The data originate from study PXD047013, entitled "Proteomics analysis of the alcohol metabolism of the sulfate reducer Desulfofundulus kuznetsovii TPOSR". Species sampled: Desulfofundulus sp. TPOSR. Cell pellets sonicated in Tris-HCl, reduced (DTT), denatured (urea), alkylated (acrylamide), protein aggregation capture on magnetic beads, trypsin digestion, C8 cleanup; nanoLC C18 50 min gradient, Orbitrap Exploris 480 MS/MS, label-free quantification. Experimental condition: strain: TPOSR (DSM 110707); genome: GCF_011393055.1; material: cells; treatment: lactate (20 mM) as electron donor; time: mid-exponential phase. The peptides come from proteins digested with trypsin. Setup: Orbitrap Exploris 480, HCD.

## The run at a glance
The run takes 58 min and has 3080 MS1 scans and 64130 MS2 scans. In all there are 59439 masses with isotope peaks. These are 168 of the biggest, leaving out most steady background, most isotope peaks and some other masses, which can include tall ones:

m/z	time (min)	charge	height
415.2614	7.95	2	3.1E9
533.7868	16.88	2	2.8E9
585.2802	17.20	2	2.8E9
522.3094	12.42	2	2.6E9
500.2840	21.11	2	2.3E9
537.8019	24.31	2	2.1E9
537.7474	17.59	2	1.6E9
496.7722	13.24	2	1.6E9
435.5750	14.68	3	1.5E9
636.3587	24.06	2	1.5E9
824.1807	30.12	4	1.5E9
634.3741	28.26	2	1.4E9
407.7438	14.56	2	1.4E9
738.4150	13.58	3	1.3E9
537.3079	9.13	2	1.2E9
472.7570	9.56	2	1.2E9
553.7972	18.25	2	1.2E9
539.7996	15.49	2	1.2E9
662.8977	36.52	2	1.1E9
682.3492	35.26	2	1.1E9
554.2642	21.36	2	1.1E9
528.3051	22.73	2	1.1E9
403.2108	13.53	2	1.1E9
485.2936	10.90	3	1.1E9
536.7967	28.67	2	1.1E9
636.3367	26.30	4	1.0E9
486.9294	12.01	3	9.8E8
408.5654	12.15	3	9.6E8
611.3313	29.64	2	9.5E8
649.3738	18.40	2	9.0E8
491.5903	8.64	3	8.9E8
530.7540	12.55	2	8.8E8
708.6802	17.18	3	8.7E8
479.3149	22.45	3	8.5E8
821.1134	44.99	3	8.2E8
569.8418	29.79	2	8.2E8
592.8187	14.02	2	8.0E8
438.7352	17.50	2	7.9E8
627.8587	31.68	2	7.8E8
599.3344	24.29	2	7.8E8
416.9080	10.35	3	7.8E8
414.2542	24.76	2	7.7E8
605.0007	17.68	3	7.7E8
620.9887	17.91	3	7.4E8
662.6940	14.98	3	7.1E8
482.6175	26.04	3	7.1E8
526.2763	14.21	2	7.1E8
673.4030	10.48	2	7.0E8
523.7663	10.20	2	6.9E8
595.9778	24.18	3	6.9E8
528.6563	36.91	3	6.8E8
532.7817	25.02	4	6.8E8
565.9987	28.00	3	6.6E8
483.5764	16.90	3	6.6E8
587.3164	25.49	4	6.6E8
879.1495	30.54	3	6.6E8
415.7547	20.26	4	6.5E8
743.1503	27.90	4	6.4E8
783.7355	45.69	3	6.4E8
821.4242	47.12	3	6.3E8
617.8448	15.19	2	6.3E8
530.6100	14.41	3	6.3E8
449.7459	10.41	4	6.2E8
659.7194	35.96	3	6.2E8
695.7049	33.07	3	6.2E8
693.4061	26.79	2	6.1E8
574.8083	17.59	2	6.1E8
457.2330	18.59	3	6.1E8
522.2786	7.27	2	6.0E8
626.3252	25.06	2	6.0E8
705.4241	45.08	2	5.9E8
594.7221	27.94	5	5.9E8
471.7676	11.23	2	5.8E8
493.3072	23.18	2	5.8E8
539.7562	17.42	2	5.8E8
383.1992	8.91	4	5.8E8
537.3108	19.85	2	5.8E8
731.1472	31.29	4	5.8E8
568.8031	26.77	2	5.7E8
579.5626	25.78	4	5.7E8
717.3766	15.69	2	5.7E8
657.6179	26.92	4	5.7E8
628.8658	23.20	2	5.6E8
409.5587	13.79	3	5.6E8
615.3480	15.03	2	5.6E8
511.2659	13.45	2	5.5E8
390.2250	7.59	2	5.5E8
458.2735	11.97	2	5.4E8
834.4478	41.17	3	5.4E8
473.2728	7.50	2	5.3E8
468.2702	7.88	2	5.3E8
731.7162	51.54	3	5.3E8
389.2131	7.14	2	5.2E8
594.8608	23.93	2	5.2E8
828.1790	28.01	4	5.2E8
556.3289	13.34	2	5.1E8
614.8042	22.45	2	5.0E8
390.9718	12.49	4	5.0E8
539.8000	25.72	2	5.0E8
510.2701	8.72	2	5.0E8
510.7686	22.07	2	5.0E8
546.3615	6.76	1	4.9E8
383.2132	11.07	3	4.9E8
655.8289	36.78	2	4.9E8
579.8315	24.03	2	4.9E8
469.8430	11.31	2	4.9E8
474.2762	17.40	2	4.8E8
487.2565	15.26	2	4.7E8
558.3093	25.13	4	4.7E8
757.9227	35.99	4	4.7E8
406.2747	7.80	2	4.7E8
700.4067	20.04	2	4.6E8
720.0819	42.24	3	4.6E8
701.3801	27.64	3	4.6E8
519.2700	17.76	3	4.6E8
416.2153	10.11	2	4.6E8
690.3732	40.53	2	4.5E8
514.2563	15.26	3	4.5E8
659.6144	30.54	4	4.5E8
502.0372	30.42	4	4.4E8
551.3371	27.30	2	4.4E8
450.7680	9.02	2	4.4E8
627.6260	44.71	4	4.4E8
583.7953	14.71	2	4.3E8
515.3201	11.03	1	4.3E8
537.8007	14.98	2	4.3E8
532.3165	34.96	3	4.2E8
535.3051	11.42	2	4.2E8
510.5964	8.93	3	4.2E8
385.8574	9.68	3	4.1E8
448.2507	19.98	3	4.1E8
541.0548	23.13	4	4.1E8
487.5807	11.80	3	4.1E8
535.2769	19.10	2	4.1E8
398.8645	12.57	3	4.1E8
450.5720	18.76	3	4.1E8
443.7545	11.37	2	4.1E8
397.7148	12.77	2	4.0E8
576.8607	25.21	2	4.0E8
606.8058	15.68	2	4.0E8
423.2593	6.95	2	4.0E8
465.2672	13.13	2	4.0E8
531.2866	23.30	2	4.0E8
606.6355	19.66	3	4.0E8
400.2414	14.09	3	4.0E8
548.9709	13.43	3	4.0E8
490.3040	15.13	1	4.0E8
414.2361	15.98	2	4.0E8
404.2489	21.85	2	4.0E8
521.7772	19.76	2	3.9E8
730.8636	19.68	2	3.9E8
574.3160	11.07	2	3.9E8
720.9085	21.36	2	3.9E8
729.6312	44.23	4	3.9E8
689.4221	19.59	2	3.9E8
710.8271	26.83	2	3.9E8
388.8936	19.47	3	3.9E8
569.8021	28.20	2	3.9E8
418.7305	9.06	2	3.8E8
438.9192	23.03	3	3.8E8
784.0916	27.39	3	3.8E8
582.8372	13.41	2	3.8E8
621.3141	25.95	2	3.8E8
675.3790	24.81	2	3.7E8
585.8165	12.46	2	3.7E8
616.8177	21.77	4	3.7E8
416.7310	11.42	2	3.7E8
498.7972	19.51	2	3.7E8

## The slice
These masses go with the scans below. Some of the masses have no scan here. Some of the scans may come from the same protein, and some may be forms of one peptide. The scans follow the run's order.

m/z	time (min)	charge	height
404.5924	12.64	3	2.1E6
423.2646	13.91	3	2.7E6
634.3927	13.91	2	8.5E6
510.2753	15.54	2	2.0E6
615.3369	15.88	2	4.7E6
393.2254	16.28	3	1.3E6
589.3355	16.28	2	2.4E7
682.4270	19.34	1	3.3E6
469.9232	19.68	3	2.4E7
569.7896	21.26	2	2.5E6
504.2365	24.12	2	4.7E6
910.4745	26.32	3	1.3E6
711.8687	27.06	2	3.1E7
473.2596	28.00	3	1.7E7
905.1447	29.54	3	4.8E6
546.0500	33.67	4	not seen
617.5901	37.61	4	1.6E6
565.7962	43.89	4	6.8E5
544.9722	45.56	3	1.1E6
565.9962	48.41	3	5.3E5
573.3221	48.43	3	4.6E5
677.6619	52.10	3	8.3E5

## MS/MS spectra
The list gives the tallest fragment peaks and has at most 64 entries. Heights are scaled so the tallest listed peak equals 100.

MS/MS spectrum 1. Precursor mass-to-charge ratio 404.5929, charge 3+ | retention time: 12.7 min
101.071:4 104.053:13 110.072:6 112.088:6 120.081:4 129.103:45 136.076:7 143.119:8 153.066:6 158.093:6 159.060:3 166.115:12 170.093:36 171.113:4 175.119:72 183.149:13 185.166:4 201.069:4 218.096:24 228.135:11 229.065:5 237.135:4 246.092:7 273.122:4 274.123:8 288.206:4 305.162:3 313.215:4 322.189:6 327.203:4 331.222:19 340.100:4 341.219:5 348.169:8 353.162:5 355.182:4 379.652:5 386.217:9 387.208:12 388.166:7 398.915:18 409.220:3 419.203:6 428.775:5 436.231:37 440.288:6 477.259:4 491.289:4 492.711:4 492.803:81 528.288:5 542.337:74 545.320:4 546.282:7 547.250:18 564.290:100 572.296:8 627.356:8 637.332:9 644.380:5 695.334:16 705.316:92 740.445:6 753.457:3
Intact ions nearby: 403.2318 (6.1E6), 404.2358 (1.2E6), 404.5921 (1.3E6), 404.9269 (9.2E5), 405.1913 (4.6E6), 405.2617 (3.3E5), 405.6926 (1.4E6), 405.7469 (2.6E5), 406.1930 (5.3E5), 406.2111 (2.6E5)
Explained peaks: 112.088 (immonium R-NH3) | 158.093 (y1-NH3) | 166.115 (y2(2+)) | 175.119 (y1) | 228.135 (int VGA) | 327.203 (int VGAV) | 331.222 (y2) | 341.219 (int GAVI) | 398.915 (parent-NH3(3+)) | 428.775 (y7(2+)) | 492.803 (y9(2+)) | 528.288 (y4-NH3) | 542.337 (y10(2+)) | 545.320 (y4) | 627.356 (y5-NH3) | 644.380 (y5) | 740.445 (y6-NH3)
Sequence: KVGAVIVVDRR
Certainty: very strong, 99%
Protein: dCMP deaminase (SAMN02745219_02055, A0A1M6HN51, Desulfofundulus thermosubterraneus)

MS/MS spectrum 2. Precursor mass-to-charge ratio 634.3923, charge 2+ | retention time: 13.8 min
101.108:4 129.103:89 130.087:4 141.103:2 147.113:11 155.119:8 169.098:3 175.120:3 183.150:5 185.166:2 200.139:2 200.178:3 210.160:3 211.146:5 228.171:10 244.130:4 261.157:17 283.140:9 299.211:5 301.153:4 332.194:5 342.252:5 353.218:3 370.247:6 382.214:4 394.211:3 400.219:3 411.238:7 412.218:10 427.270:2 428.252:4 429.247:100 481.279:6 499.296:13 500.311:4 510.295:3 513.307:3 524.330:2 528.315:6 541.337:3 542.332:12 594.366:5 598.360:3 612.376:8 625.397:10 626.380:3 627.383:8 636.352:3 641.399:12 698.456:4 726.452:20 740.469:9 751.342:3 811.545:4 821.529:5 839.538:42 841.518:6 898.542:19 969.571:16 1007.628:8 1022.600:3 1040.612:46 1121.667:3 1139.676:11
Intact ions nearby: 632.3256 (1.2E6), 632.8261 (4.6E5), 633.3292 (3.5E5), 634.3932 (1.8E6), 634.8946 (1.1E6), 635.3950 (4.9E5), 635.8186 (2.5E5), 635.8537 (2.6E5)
Explained peaks: 101.108 (a1) | 129.103 (y1-H2O) | 130.087 (y1-NH3) | 141.103 (int PA-CO) | 147.113 (y1) | 169.098 (int PA) | 200.178 (a2) | 210.160 (b2-H2O) | 211.146 (b2-NH3) | 228.171 (b2) | 244.130 (y2-NH3) | 261.157 (y2) | 283.140 (int PAN) | 299.211 (b3) | 301.153 (int AAGT) | 332.194 (y3) | 342.252 (a4) | 353.218 (b4-NH3) | 370.247 (b4) | 411.238 (y4-H2O) | 412.218 (y4-NH3) | 427.270 (b5) | 429.247 (y4) | 528.315 (b6) | 542.332 (y5) | 627.383 (b7) | 641.399 (y6) | 698.456 (a8) | 726.452 (b8) | 740.469 (y7) | 811.545 (a9) | 821.529 (b9-H2O) | 839.538 (b9) | 841.518 (y8) | 898.542 (y9) | 969.571 (y10) | 1007.628 (b11) | 1022.600 (y11-H2O) | 1040.612 (y11) | 1121.667 (b12) | 1139.676 (y12)
Sequence: KVAAGTVVIPANK
Certainty: very strong, 99%
Protein: Phosphomethylpyrimidine synthase (thiC, A0A1M6JLY2, Desulfofundulus thermosubterraneus)

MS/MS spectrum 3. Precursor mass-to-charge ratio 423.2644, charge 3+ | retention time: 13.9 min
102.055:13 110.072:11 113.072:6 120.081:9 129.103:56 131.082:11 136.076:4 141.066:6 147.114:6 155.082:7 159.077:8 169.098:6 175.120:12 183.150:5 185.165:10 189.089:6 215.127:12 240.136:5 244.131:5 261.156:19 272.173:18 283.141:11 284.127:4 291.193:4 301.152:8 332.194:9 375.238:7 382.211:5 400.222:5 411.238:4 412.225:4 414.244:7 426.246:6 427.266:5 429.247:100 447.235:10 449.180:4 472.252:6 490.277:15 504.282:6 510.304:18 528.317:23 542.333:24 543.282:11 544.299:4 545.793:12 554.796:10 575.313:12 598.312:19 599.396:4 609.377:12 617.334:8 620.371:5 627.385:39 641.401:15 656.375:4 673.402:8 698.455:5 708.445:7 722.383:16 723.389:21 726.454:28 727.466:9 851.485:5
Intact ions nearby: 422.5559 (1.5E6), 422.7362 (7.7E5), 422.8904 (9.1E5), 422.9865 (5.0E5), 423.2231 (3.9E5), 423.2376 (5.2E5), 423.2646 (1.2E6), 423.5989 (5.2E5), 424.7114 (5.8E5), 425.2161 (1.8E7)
The same neutral mass as scan 2, in a different charge state and at about the same time. Shared peaks include that scan's b7, b8, y1, y2, y3, y4, y5 and y6.
Explained peaks: 129.103 (y1-H2O) | 131.082 (y2(2+)) | 141.066 (int GT-H2O) | 147.114 (y1) | 159.077 (int GT) | 169.098 (int PA) | 215.127 (y4(2+)) | 244.131 (y2-NH3) | 261.156 (y2) | 283.141 (int PAN) | 301.152 (int AAGT) | 332.194 (y3) | 411.238 (y4-H2O) | 412.225 (y4-NH3) | 427.266 (b5) | 429.247 (y4) | 510.304 (b6-H2O) | 528.317 (b6) | 542.333 (y5) | 609.377 (b7-H2O) | 627.385 (b7) | 641.401 (y6) | 698.455 (a8) | 708.445 (b8-H2O) | 726.454 (b8)
Sequence: KVAAGTVVIPANK
Certainty: very strong, 99%
Protein: Phosphomethylpyrimidine synthase (thiC, A0A1M6JLY2, Desulfofundulus thermosubterraneus)

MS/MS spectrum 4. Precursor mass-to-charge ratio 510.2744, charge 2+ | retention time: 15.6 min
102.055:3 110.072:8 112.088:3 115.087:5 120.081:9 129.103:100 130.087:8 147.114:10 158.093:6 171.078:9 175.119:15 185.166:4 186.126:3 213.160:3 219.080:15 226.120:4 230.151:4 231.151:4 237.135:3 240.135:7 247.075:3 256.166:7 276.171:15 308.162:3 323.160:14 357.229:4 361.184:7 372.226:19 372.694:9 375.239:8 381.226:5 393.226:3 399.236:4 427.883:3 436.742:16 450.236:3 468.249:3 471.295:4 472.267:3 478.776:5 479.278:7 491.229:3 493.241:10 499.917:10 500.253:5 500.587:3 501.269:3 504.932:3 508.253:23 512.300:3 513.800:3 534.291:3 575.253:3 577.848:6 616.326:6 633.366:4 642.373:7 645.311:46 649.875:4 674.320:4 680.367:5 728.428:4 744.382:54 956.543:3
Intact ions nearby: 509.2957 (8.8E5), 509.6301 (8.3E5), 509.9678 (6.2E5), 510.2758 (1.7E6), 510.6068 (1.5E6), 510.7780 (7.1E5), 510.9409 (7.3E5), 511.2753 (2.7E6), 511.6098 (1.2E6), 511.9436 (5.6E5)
Explained peaks: 102.055 (immonium E) | 110.072 (immonium H) | 112.088 (immonium R-NH3) | 120.081 (immonium F) | 158.093 (y1-NH3) | 175.119 (y1) | 237.135 (int VH) | 276.171 (b2) | 323.160 (y5(2+)) | 357.229 (b3-H2O) | 361.184 (y3) | 372.694 (y6(2+)) | 375.239 (b3) | 436.742 (y7(2+)) | 491.229 (y4-NH3) | 501.269 (parent-H2O(2+)) | 508.253 (y4) | 512.300 (b4) | 645.311 (y5) | 744.382 (y6)
Sequence: FKVHFGER
Certainty: very strong, 99%
Protein: Ferredoxin (SAMN02745219_02238, A0A1M6I7X9, Desulfofundulus thermosubterraneus)

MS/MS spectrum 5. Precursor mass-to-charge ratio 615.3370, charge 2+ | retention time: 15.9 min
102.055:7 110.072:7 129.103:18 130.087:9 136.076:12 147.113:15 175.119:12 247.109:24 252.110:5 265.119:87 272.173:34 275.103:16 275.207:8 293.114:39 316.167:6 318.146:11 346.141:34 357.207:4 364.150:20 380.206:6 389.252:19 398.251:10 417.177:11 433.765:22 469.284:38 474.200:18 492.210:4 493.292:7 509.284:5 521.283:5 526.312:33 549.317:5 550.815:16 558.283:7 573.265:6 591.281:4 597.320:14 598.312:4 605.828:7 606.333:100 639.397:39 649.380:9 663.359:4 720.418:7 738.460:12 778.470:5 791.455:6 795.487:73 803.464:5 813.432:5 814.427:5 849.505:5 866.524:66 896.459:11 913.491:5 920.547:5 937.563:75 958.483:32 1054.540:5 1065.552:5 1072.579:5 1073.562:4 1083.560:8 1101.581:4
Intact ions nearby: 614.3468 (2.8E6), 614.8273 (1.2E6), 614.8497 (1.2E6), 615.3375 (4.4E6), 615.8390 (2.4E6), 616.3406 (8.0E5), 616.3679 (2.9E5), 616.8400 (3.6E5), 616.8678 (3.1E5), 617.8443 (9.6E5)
Explained peaks: 102.055 (a1) | 110.072 (immonium H) | 129.103 (y1-H2O) | 130.087 (y1-NH3) | 136.076 (immonium Y) | 147.113 (y1) | 252.110 (int HN) | 265.119 (a2) | 275.103 (b2-H2O) | 275.207 (y2) | 293.114 (b2) | 346.141 (b3-H2O) | 364.150 (b3) | 380.206 (int HNK) | 389.252 (y3) | 398.251 (y7(2+)) | 417.177 (b4-H2O) | 433.765 (y8(2+)) | 469.284 (y9(2+)) | 474.200 (b5-H2O) | 492.210 (b5) | 493.292 (int LHNK) | 509.284 (y4-NH3) | 526.312 (y4) | 550.815 (y10(2+)) | 573.265 (b6-H2O) | 591.281 (b6) | 606.333 (parent-H2O(2+)) | 639.397 (y5) | 738.460 (y6) | 795.487 (y7) | 849.505 (y8-NH3) | 866.524 (y8) | 937.563 (y9) | 1065.552 (b10-H2O) | 1083.560 (b10)
Sequence: EYAAGVLHNKK
Certainty: very strong, 99%
Protein: Ferredoxin (SAMN02745219_02238, A0A1M6I7X9, Desulfofundulus thermosubterraneus)

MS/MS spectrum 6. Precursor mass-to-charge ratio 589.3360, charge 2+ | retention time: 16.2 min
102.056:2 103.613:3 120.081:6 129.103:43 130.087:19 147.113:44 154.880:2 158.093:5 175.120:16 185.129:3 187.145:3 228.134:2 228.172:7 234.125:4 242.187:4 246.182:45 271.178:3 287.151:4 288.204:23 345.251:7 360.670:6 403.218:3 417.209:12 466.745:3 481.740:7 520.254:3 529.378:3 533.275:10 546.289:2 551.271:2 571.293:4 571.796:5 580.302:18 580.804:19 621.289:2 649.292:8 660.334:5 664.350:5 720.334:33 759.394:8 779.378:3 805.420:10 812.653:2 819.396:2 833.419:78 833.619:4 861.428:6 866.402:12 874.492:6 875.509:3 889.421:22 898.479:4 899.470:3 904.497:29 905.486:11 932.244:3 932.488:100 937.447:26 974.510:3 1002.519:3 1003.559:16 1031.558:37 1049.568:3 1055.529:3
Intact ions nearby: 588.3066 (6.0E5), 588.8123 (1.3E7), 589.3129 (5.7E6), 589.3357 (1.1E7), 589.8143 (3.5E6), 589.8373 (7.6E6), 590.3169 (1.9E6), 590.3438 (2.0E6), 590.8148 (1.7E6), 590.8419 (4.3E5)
Explained peaks: 102.056 (immonium E) | 120.081 (immonium F) | 129.103 (y1-H2O) | 130.087 (y1-NH3) | 147.113 (y1) | 185.129 (int AL) | 228.172 (y2-H2O) | 246.182 (y2) | 287.151 (b2-NH3) | 345.251 (y3) | 360.670 (b6(2+)) | 417.209 (b7(2+)) | 466.745 (b8(2+)) | 520.254 (b4) | 529.378 (y5) | 649.292 (b5) | 720.334 (b6) | 805.420 (a7) | 833.419 (b7) | 874.492 (y8) | 904.497 (a8) | 932.488 (b8) | 1003.559 (a9) | 1031.558 (b9)
Sequence: FRSEEALVVK
Certainty: very strong, 99%
Protein: Shikimate kinase (aroK, A0A1M6GF53, Desulfofundulus thermosubterraneus)

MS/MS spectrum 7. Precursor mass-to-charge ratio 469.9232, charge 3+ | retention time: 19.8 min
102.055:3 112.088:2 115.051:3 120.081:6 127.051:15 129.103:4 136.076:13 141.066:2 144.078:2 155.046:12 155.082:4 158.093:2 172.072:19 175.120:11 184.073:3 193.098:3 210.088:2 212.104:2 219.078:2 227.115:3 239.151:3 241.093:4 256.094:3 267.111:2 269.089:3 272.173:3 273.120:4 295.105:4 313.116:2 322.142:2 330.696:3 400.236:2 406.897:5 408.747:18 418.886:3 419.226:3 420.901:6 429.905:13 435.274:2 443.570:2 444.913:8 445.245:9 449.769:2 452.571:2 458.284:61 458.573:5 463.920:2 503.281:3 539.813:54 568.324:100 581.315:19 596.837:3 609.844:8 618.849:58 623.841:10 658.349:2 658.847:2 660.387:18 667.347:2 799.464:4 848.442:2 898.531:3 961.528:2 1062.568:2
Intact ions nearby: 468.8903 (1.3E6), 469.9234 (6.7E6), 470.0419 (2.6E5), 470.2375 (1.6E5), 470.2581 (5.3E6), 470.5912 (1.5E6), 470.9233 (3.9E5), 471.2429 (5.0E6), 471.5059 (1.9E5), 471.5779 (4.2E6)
Explained peaks: 112.088 (immonium R-NH3) | 120.081 (immonium F) | 136.076 (immonium Y) | 144.078 (a2) | 155.046 (b2-NH3) | 158.093 (y1-NH3) | 172.072 (b2) | 175.120 (y1) | 256.094 (b3-NH3) | 273.120 (b3) | 313.116 (b4-NH3) | 322.142 (int TGY) | 330.696 (y5(2+)) | 400.236 (y6-NH3(2+)) | 408.747 (y6(2+)) | 435.274 (y3) | 449.769 (y7-NH3(2+)) | 458.284 (y7(2+)) | 463.920 (parent-H2O(3+)) | 539.813 (y8(2+)) | 568.324 (y9(2+)) | 609.844 (y10-H2O(2+)) | 618.849 (y10(2+)) | 660.387 (y5) | 799.464 (y6-NH3) | 898.531 (y7-NH3)
Sequence: GNTGYVRPQFIR
Certainty: very strong, 99%
Protein: Ferredoxin (SAMN02745219_02238, A0A1M6I7X9, Desulfofundulus thermosubterraneus)

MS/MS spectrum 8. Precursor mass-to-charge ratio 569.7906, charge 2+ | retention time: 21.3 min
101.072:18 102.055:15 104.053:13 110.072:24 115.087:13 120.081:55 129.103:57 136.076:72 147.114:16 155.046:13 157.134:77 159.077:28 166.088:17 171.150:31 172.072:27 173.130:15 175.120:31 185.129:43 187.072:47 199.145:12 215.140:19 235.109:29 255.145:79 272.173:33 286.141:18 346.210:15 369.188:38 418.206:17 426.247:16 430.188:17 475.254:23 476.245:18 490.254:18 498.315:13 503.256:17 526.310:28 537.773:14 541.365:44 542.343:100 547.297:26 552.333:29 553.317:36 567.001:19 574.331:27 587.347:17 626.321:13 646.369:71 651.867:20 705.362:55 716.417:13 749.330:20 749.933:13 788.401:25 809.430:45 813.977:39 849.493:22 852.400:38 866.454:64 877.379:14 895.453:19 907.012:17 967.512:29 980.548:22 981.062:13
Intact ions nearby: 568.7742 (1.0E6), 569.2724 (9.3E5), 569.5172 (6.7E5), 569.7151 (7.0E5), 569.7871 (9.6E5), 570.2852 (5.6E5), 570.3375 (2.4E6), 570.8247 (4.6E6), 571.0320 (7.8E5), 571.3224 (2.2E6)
Explained peaks: 101.072 (immonium Q) | 120.081 (immonium F) | 136.076 (immonium Y) | 155.046 (b2-NH3) | 166.088 (y1) | 172.072 (b2) | 475.254 (y8-H2O(2+)) | 547.297 (y4) | 646.369 (y5) | 809.430 (y6) | 866.454 (y7) | 967.512 (y8)
Sequence: GNTGYVRPQF
Certainty: very strong, 99%
Protein: Ferredoxin (SAMN02745219_02238, A0A1M6I7X9, Desulfofundulus thermosubterraneus)

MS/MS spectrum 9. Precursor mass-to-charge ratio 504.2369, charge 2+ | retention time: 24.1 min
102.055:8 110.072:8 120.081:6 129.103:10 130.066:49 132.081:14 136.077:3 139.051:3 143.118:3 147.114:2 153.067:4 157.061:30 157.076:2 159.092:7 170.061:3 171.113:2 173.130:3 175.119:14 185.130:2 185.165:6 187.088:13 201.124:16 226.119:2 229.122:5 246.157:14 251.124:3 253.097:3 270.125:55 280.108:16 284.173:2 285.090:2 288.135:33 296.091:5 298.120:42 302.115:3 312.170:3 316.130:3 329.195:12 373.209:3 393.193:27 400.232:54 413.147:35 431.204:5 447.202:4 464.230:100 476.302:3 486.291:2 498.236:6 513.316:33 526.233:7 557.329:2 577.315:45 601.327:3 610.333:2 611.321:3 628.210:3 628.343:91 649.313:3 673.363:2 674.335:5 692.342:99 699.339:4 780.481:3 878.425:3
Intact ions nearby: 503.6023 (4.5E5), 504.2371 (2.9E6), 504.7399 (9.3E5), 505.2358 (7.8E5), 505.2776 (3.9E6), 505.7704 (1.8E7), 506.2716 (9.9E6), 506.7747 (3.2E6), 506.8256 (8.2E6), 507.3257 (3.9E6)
Explained peaks: 102.055 (a1) | 159.092 (immonium W) | 175.119 (y1) | 185.130 (int LA) | 246.157 (y2) | 288.135 (a2) | 298.120 (b2-H2O) | 302.115 (int WD) | 316.130 (b2) | 329.195 (y3-CH4SO) | 393.193 (y3) | 400.232 (y4-CH4SO) | 413.147 (b3-H2O) | 431.204 (y7-NH3(2+)) | 447.202 (y4-NH3) | 464.230 (y4) | 513.316 (y5-CH4SO) | 526.233 (b4-H2O) | 577.315 (y5) | 628.343 (y6-CH4SO) | 674.335 (y6-H2O) | 692.342 (y6) | 878.425 (y7)
Sequence: EWDLAM(ox)AR
Certainty: very strong, 99%
Protein: Phosphomethylpyrimidine synthase (thiC, A0A1M6JLY2, Desulfofundulus thermosubterraneus)

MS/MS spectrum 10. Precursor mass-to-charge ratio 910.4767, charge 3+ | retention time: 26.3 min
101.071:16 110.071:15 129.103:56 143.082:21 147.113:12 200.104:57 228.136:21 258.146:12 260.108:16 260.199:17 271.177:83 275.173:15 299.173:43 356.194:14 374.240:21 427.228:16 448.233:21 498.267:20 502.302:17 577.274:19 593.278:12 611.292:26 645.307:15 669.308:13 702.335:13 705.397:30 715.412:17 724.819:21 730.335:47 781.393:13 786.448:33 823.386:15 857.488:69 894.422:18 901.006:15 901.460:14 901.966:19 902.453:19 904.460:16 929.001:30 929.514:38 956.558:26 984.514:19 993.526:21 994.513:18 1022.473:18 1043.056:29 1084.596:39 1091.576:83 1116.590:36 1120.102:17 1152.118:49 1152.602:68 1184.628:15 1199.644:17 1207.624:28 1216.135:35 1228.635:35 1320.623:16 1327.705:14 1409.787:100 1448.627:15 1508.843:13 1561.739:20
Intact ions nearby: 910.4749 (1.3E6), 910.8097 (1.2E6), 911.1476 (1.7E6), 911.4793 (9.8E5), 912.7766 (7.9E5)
Explained peaks: 101.071 (immonium Q) | 110.071 (immonium H) | 129.103 (y1-H2O) | 143.082 (b2) | 147.113 (y1) | 200.104 (b3) | 228.136 (int VQ) | 258.146 (y2-NH3) | 271.177 (a4) | 275.173 (y2) | 299.173 (b4) | 356.194 (int QVQ) | 374.240 (y3) | 427.228 (b5) | 498.267 (b6) | 502.302 (y4) | 611.292 (b13(2+)) | 645.307 (b7) | 705.397 (y13(2+)) | 715.412 (y6) | 786.448 (y7) | 857.488 (y8) | 904.460 (parent-H2O(3+)) | 929.001 (y18(2+)) | 956.558 (y9) | 984.514 (y19-H2O(2+)) | 993.526 (y19(2+)) | 1043.056 (y20(2+)) | 1084.596 (y10) | 1116.590 (y21(2+)) | 1199.644 (y11) | 1207.624 (y23-NH3(2+)) | 1216.135 (y23(2+)) | 1320.623 (b14) | 1409.787 (y13) | 1508.843 (y14)
Sequence: AAGVQAM(ox)VEGPGHVPLDQVAANVQVQK
Certainty: very strong, 99%
Protein: Phosphomethylpyrimidine synthase (thiC, A0A1M6JLY2, Desulfofundulus thermosubterraneus)

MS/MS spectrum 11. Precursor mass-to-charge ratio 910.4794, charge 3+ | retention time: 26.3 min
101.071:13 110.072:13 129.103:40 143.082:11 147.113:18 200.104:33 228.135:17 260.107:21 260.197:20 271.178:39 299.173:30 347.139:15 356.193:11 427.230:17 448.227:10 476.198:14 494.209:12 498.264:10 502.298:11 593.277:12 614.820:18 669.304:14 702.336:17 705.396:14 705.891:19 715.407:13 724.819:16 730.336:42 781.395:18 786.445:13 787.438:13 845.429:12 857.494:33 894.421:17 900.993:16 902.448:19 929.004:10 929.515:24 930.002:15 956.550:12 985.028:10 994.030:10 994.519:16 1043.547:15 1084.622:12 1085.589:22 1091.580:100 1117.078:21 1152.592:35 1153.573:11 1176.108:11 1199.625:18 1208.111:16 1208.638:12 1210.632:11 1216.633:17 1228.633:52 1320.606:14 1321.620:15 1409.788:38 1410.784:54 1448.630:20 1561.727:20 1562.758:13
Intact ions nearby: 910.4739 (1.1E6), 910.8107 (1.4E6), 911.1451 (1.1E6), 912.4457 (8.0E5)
Same precursor as scan 10 and at about the same time. Shared peaks include that scan's y6, y7, y8, y9, y11, y13, y13(2+) and y18(2+).
Explained peaks: 101.071 (immonium Q) | 110.072 (immonium H) | 129.103 (y1-H2O) | 143.082 (b2) | 147.113 (y1) | 200.104 (b3) | 228.135 (int AGV) | 271.178 (a4) | 299.173 (b4) | 347.139 (int QAM(ox)) | 356.193 (int QVQ) | 427.230 (b5) | 498.264 (b6) | 502.298 (y4) | 705.396 (y13(2+)) | 705.891 (y13(2+)+i) | 715.407 (y6) | 786.445 (y7) | 857.494 (y8) | 929.004 (y18(2+)) | 956.550 (y9) | 985.028 (y19-NH3(2+)) | 1084.622 (y10) | 1199.625 (y11) | 1409.788 (y13) | 1410.784 (y13+i)
Sequence: AAGVQAM(ox)VEGPGHVPLDQVAANVQVQK
Certainty: very strong, 99%
Protein: Phosphomethylpyrimidine synthase (thiC, A0A1M6JLY2, Desulfofundulus thermosubterraneus)

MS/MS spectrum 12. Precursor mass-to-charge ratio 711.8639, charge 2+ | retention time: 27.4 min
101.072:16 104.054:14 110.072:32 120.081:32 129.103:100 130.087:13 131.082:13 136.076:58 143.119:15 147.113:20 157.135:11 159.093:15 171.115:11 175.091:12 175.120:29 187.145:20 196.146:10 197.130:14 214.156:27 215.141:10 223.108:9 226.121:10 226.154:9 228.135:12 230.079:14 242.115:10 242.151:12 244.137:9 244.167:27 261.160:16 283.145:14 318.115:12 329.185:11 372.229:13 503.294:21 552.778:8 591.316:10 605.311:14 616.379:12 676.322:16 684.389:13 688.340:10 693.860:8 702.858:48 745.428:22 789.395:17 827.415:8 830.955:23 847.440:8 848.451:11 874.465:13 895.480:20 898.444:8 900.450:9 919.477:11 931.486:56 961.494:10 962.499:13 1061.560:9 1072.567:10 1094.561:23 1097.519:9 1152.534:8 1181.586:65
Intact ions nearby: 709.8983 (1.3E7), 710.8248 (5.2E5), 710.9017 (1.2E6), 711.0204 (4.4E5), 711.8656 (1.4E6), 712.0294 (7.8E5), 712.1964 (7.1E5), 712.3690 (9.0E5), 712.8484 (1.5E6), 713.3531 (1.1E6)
Explained peaks: 101.072 (a1) | 136.076 (immonium Y) | 175.120 (y1) | 214.156 (a2) | 228.135 (int GLG) | 242.151 (b2) | 329.185 (b3) | 503.294 (y5) | 616.379 (y6) | 702.858 (parent-H2O(2+)) | 745.428 (y7) | 874.465 (y8) | 931.486 (y9) | 1094.561 (y10) | 1181.586 (y11)
Sequence: QLSYGEEIGLGTR
Certainty: strong, 90%
Protein: Ferredoxin (SAMN02745219_02238, A0A1M6I7X9, Desulfofundulus thermosubterraneus)

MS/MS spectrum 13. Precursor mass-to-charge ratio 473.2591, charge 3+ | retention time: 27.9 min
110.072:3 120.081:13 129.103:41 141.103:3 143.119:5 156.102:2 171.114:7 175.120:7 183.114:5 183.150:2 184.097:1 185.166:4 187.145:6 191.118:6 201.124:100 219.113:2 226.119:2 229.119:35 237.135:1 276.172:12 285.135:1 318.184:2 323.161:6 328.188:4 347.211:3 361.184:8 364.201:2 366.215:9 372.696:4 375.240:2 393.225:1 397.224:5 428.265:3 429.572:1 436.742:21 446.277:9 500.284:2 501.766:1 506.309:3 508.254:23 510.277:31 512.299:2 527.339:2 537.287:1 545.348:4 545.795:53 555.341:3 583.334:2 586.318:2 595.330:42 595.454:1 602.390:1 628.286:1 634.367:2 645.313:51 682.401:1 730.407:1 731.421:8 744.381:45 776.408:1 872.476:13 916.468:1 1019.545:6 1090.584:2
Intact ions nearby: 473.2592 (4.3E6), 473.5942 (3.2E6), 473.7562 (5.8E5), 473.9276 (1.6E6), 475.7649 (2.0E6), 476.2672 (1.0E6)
Against scan 4, the neutral mass is about 398.22 Da heavier. Recurring here: scan 4's y1, y3, y4, y5, y5(2+), y6, y6(2+) and y7(2+).
Explained peaks: 110.072 (immonium H) | 120.081 (immonium F) | 143.119 (int VA-CO) | 171.114 (int VA) | 175.120 (y1) | 191.118 (int AF-CO) | 201.124 (a2) | 219.113 (int AF) | 229.119 (b2) | 237.135 (int VH) | 276.172 (int FK) | 285.135 (int HF) | 318.184 (int VAF) | 323.161 (y5(2+)) | 328.188 (b3) | 347.211 (int AFK) | 361.184 (y3) | 364.201 (y9(3+)) | 372.696 (y6(2+)) | 375.240 (int FKV) | 397.224 (y10(3+)) | 436.742 (y7(2+)) | 446.277 (int VAFK) | 501.766 (y8-NH3(2+)) | 508.254 (y4) | 510.277 (y8(2+)) | 512.299 (int FKVH) | 537.287 (y9-NH3(2+)) | 545.795 (y9(2+)) | 595.330 (y10(2+)) | 628.286 (y5-NH3) | 645.313 (y5) | 744.381 (y6) | 872.476 (y7) | 1019.545 (y8) | 1090.584 (y9)
Sequence: DLVAFKVHFGER
Certainty: very strong, 99%
Protein: a variant or close relative of Ferredoxin (SAMN02745219_02238, A0A1M6I7X9, Desulfofundulus thermosubterraneus)

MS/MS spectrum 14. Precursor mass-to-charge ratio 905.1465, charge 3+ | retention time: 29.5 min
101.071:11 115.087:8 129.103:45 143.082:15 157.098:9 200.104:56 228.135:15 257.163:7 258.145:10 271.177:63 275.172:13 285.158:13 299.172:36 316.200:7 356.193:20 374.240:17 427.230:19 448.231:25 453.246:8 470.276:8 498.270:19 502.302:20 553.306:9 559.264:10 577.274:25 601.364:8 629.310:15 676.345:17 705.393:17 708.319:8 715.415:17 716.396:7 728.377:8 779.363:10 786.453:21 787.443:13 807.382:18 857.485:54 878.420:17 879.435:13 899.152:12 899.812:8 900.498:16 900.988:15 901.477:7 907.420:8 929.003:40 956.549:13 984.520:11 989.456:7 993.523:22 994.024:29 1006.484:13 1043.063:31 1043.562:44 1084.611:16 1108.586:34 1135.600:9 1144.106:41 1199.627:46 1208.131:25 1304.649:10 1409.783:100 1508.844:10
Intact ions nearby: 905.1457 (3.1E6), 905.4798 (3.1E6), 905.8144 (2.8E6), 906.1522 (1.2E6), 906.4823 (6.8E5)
Relative to scan 10, the neutral mass is about 15.99 Da lighter. Shared peaks include that scan's y10, y11, y13, y13(2+), y14, y18(2+), y19(2+) and y20(2+). Moved by the same mass, divided by the ion's charge: scan 10's b7 to 629.310, b14 to 1304.649, y21(2+) to 1108.586, y23(2+) to 1208.131.
Explained peaks: 101.071 (immonium Q) | 115.087 (a2) | 129.103 (y1-H2O) | 143.082 (b2) | 157.098 (int GV) | 200.104 (b3) | 228.135 (int VQ) | 257.163 (y2-H2O) | 258.145 (y2-NH3) | 271.177 (a4) | 275.172 (y2) | 285.158 (int GVQ) | 299.172 (b4) | 356.193 (int QVQ) | 374.240 (y3) | 427.230 (b5) | 470.276 (y9-NH3(2+)) | 498.270 (b6) | 502.302 (y4) | 601.364 (y5) | 629.310 (b7) | 705.393 (y13(2+)) | 715.415 (y6) | 728.377 (b8) | 786.453 (y7) | 857.485 (y8) | 879.435 (b18(2+)) | 899.152 (parent-H2O(3+)) | 900.498 (y17(2+)) | 929.003 (y18(2+)) | 956.549 (y9) | 984.520 (y19-H2O(2+)) | 993.523 (y19(2+)) | 994.024 (y19(2+)+i) | 1043.063 (y20(2+)) | 1043.562 (y20(2+)+i) | 1084.611 (y10) | 1108.586 (y21(2+)) | 1135.600 (y22-NH3(2+)) | 1144.106 (y22(2+)) | 1199.627 (y11) | 1208.131 (y23(2+)) | 1304.649 (b14) | 1409.783 (y13) | 1508.844 (y14)
Sequence: AAGVQAMVEGPGHVPLDQVAANVQVQK
Certainty: very strong, 99%
Protein: Phosphomethylpyrimidine synthase (thiC, A0A1M6JLY2, Desulfofundulus thermosubterraneus)

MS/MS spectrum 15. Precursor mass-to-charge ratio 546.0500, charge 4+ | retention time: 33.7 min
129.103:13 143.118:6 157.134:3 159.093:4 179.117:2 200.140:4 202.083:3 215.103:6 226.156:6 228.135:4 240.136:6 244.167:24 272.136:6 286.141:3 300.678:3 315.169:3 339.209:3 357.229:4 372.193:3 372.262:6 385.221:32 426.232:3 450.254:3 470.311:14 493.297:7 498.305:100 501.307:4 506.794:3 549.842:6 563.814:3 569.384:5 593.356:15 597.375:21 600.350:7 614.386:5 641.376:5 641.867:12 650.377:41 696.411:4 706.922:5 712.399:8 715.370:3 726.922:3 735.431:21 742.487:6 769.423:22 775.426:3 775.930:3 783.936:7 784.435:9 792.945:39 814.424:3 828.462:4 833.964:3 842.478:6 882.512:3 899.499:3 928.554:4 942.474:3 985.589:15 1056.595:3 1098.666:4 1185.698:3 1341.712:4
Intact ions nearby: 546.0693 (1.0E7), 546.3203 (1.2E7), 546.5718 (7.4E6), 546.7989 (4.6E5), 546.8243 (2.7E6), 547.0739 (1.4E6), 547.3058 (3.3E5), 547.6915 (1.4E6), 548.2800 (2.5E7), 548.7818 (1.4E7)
Explained peaks: 159.093 (immonium W) | 179.117 (y3-NH3(2+)) | 200.140 (b2) | 300.678 (y5(2+)) | 357.229 (y3-NH3) | 372.193 (b6(2+)) | 450.254 (y8(2+)) | 506.794 (y9(2+)) | 563.814 (y10(2+)) | 600.350 (y5) | 715.370 (y6) | 775.426 (y14-H2O(2+)) | 775.930 (y14-NH3(2+)) | 784.435 (y14(2+)) | 814.424 (b7) | 828.462 (y7) | 899.499 (y8) | 942.474 (b8)
Sequence: KALDWEAQINLAIDPEKAR
Certainty: strong, 90%
Protein: Phosphomethylpyrimidine synthase (thiC, A0A1M6JLY2, Desulfofundulus thermosubterraneus)
Probable second peptide in the scan: RDILVDGLNSLGWKLEKPK (4+, m/z 546.07): 244.167 (y2) | 272.136 (b2) | 372.262 (y3) | 385.221 (b3) | 498.305 (b4) | 501.307 (y4) | 597.375 (b5) | 614.386 (y5) | 712.399 (b6) | 742.487 (y6) | 769.423 (b7) | 882.512 (b8) | 985.589 (y8) | 1098.666 (y9) | 1185.698 (y10)

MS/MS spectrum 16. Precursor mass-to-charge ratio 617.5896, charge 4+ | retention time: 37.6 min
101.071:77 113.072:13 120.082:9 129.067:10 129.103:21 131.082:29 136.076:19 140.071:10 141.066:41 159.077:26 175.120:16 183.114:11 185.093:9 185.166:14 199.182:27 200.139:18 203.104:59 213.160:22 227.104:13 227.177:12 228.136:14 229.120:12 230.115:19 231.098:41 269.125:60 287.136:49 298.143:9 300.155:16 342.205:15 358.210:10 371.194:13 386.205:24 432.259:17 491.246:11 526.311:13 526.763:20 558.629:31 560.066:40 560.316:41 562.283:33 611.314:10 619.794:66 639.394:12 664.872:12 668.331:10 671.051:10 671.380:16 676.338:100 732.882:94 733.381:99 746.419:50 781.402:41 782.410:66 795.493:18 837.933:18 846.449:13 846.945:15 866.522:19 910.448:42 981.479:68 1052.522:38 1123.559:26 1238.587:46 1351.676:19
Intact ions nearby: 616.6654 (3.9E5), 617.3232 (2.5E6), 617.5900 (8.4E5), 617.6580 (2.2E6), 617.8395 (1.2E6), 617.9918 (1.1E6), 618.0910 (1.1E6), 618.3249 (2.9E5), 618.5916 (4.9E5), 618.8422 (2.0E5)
Relative to scan 5, the neutral mass is about 1237.67 Da heavier. Shared peaks include that scan's y4, y5, y7 and y8.
Explained peaks: 101.071 (immonium Q) | 129.103 (y1-H2O) | 136.076 (immonium Y) | 203.104 (a2) | 231.098 (b2) | 300.155 (a3) | 526.311 (y4) | 560.066 (y20(4+)) | 560.316 (y20(4+)+i) | 639.394 (y5) | 664.872 (y12(2+)) | 671.051 (y18(3+)) | 671.380 (y18(3+)+i) | 746.419 (y20(3+)) | 795.493 (y7) | 866.522 (y8)
Sequence: TEPEAIQEKIVEYAAGVLHNKK
Certainty: strong, 90%
Protein: Ferredoxin (SAMN02745219_02238, A0A1M6I7X9, Desulfofundulus thermosubterraneus)

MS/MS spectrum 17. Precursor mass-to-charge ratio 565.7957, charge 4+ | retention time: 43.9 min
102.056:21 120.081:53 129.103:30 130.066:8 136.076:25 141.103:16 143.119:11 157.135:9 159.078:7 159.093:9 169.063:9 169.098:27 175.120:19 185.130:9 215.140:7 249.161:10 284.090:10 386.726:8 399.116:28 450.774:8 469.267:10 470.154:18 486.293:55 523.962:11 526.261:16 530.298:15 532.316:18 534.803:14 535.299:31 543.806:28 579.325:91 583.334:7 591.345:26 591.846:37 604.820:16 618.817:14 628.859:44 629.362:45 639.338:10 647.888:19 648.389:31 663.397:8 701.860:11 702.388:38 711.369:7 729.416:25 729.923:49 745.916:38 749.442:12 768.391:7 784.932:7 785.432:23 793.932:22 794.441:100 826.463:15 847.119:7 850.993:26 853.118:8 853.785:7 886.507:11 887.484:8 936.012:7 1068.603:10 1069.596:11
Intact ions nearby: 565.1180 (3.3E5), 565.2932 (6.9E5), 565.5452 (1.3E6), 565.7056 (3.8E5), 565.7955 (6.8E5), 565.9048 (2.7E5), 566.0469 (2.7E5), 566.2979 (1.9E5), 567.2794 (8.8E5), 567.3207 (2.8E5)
Explained peaks: 102.056 (a1) | 120.081 (immonium F) | 136.076 (immonium Y) | 159.078 (a2) | 169.063 (b2-H2O) | 175.120 (y1) | 284.090 (b3-H2O) | 399.116 (b4-H2O) | 469.267 (y7-NH3(2+)) | 470.154 (b5-H2O) | 534.803 (y8(2+)) | 535.299 (y4) | 591.345 (y9(2+)) | 591.846 (y9(2+)+i) | 647.888 (y10(2+)) | 648.389 (y10(2+)+i) | 663.397 (y5) | 729.416 (y11(2+)) | 729.923 (y11(2+)+i) | 784.932 (y12-H2O(2+)) | 785.432 (y12-NH3(2+)) | 793.932 (y12(2+)) | 794.441 (y12(2+)+i) | 826.463 (y6) | 1068.603 (y8)
Sequence: EGDDAALEYLINKYKNFVR with an M+2 precursor
Certainty: very strong, 99%
Protein: RNA polymerase, sigma 30 subunit, SigH (SAMN02745219_01614, A0A1M6G3L6, Desulfofundulus thermosubterraneus)

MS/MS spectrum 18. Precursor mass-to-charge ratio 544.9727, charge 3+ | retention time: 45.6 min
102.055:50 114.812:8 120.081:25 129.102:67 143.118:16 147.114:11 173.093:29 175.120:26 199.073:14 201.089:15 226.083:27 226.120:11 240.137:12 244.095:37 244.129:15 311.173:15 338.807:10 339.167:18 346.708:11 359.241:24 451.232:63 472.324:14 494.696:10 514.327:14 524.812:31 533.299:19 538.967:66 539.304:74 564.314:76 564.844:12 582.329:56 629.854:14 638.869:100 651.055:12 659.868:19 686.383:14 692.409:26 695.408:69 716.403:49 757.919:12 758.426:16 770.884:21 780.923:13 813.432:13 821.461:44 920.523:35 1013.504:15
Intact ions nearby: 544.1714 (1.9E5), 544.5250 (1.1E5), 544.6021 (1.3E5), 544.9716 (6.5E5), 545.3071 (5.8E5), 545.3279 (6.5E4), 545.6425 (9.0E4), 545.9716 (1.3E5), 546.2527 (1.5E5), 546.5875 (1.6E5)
Explained peaks: 102.055 (a1) | 120.081 (immonium F) | 175.120 (y1) | 226.083 (b2-H2O) | 226.120 (y3(2+)) | 244.095 (b2) | 244.129 (int DK) | 339.167 (b3-H2O) | 346.708 (y5(2+)) | 451.232 (y3) | 524.812 (y8(2+)) | 538.967 (parent-H2O(3+)) | 539.304 (parent-NH3(3+)) | 564.314 (y4) | 582.329 (y9(2+)) | 629.854 (y10-H2O(2+)) | 638.869 (y10(2+)) | 692.409 (y5) | 695.408 (y11(2+)) | 821.461 (y6) | 920.523 (y7)
Sequence: ENLLDKVEKLFER
Certainty: very strong, 99%
Protein: Ferredoxin (SAMN02745219_02238, A0A1M6I7X9, Desulfofundulus thermosubterraneus)

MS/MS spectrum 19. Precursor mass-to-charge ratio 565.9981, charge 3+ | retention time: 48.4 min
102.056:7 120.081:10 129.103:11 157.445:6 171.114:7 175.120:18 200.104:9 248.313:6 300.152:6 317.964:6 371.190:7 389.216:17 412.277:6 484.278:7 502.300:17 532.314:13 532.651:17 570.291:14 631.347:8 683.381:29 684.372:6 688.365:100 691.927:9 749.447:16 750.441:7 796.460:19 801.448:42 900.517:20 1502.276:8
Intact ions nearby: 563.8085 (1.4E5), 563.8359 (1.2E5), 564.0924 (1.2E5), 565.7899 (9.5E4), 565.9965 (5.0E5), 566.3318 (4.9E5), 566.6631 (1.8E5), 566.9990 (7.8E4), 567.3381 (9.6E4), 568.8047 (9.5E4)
Explained peaks: 102.056 (immonium E) | 171.114 (int LG) | 175.120 (y1) | 200.104 (b2) | 389.216 (y3) | 484.278 (int IQEL) | 502.300 (y4) | 570.291 (b5) | 631.347 (y5) | 683.381 (b6) | 688.365 (y6) | 796.460 (b7) | 801.448 (y7) | 900.517 (y8)
Sequence: AQIQELIVLGELVDR
Certainty: very strong, 99%
Protein: Phosphomethylpyrimidine synthase (thiC, A0A1M6JLY2, Desulfofundulus thermosubterraneus)

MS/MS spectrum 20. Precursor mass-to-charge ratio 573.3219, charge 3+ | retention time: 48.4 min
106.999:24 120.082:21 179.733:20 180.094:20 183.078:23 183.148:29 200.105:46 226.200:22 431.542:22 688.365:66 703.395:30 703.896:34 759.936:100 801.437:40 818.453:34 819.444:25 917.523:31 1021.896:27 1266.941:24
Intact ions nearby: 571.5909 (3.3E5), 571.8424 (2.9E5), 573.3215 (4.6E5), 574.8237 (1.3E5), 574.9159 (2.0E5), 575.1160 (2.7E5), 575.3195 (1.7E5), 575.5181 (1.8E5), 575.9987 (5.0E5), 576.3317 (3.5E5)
Explained peaks: 183.078 (b2-NH3) | 200.105 (b2) | 688.365 (y6) | 703.395 (y12(2+)) | 703.896 (y12(2+)+i) | 759.936 (y13(2+)) | 801.437 (y7) | 818.453 (b7) | 917.523 (b8)
Sequence: AQIQELIVLGELVDR, carrying a sodium ion in place of a proton (+21.982 Da) at an undetermined site
Certainty: weak, 40%
Protein: Phosphomethylpyrimidine synthase (thiC, A0A1M6JLY2, Desulfofundulus thermosubterraneus), if the peptide is right

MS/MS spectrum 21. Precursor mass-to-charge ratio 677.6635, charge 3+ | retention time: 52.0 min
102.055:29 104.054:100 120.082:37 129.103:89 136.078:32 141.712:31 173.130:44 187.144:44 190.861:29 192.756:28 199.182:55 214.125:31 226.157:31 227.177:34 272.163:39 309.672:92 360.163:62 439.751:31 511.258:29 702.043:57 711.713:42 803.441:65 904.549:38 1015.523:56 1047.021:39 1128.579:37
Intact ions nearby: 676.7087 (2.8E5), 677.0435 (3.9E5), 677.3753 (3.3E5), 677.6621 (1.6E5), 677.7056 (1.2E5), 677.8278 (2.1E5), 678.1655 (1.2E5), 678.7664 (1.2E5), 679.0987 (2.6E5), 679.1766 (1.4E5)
Explained peaks: no ion series assigned
Sequence: none found

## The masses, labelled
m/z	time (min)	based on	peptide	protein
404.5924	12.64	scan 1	KVGAVIVVDRR	dCMP deaminase (A0A1M6HN51)
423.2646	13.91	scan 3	KVAAGTVVIPANK	thiC
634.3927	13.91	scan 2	KVAAGTVVIPANK	thiC
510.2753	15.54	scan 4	FKVHFGER	Ferredoxin (A0A1M6I7X9)
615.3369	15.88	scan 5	EYAAGVLHNKK	Ferredoxin (A0A1M6I7X9)
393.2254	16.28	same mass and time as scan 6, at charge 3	FRSEEALVVK	aroK
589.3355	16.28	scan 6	FRSEEALVVK	aroK
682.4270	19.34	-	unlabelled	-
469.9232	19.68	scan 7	GNTGYVRPQFIR	Ferredoxin (A0A1M6I7X9)
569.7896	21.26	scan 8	GNTGYVRPQF	Ferredoxin (A0A1M6I7X9)
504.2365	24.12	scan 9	EWDLAM(ox)AR	thiC
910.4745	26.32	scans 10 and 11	AAGVQAM(ox)VEGPGHVPLDQVAANVQVQK	thiC
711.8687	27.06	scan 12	QLSYGEEIGLGTR	Ferredoxin (A0A1M6I7X9)
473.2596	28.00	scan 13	DLVAFKVHFGER	a variant or close relative of Ferredoxin (A0A1M6I7X9)
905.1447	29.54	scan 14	AAGVQAMVEGPGHVPLDQVAANVQVQK	thiC
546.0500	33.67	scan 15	KALDWEAQINLAIDPEKAR	thiC
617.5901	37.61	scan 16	TEPEAIQEKIVEYAAGVLHNKK	Ferredoxin (A0A1M6I7X9)
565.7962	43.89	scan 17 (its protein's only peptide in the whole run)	EGDDAALEYLINKYKNFVR with an M+2 precursor	RNA polymerase, sigma 30 subunit, SigH (A0A1M6G3L6) (rests on one peptide)
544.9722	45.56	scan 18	ENLLDKVEKLFER	Ferredoxin (A0A1M6I7X9)
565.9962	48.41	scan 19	AQIQELIVLGELVDR	thiC
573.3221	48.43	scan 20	AQIQELIVLGELVDR + a sodium ion in place of a proton (+21.982 Da) (site open) (only a guess)	thiC, if the peptide is right
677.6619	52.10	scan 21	unlabelled	-

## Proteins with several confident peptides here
- Scans 2, 3, 9, 10, 11, 14, 15 and 19: 5 peptides of Phosphomethylpyrimidine synthase (thiC, A0A1M6JLY2, Desulfofundulus thermosubterraneus). These scans cover residues 33-45, 240-254, 257-283, 367-374 and 377-395 of its 433 residues. Scan 20 may belong here too.
- Scans 4, 5, 7, 8, 12, 13, 16 and 18: 8 peptides of Ferredoxin (SAMN02745219_02238, A0A1M6I7X9, Desulfofundulus thermosubterraneus) or of its close relatives.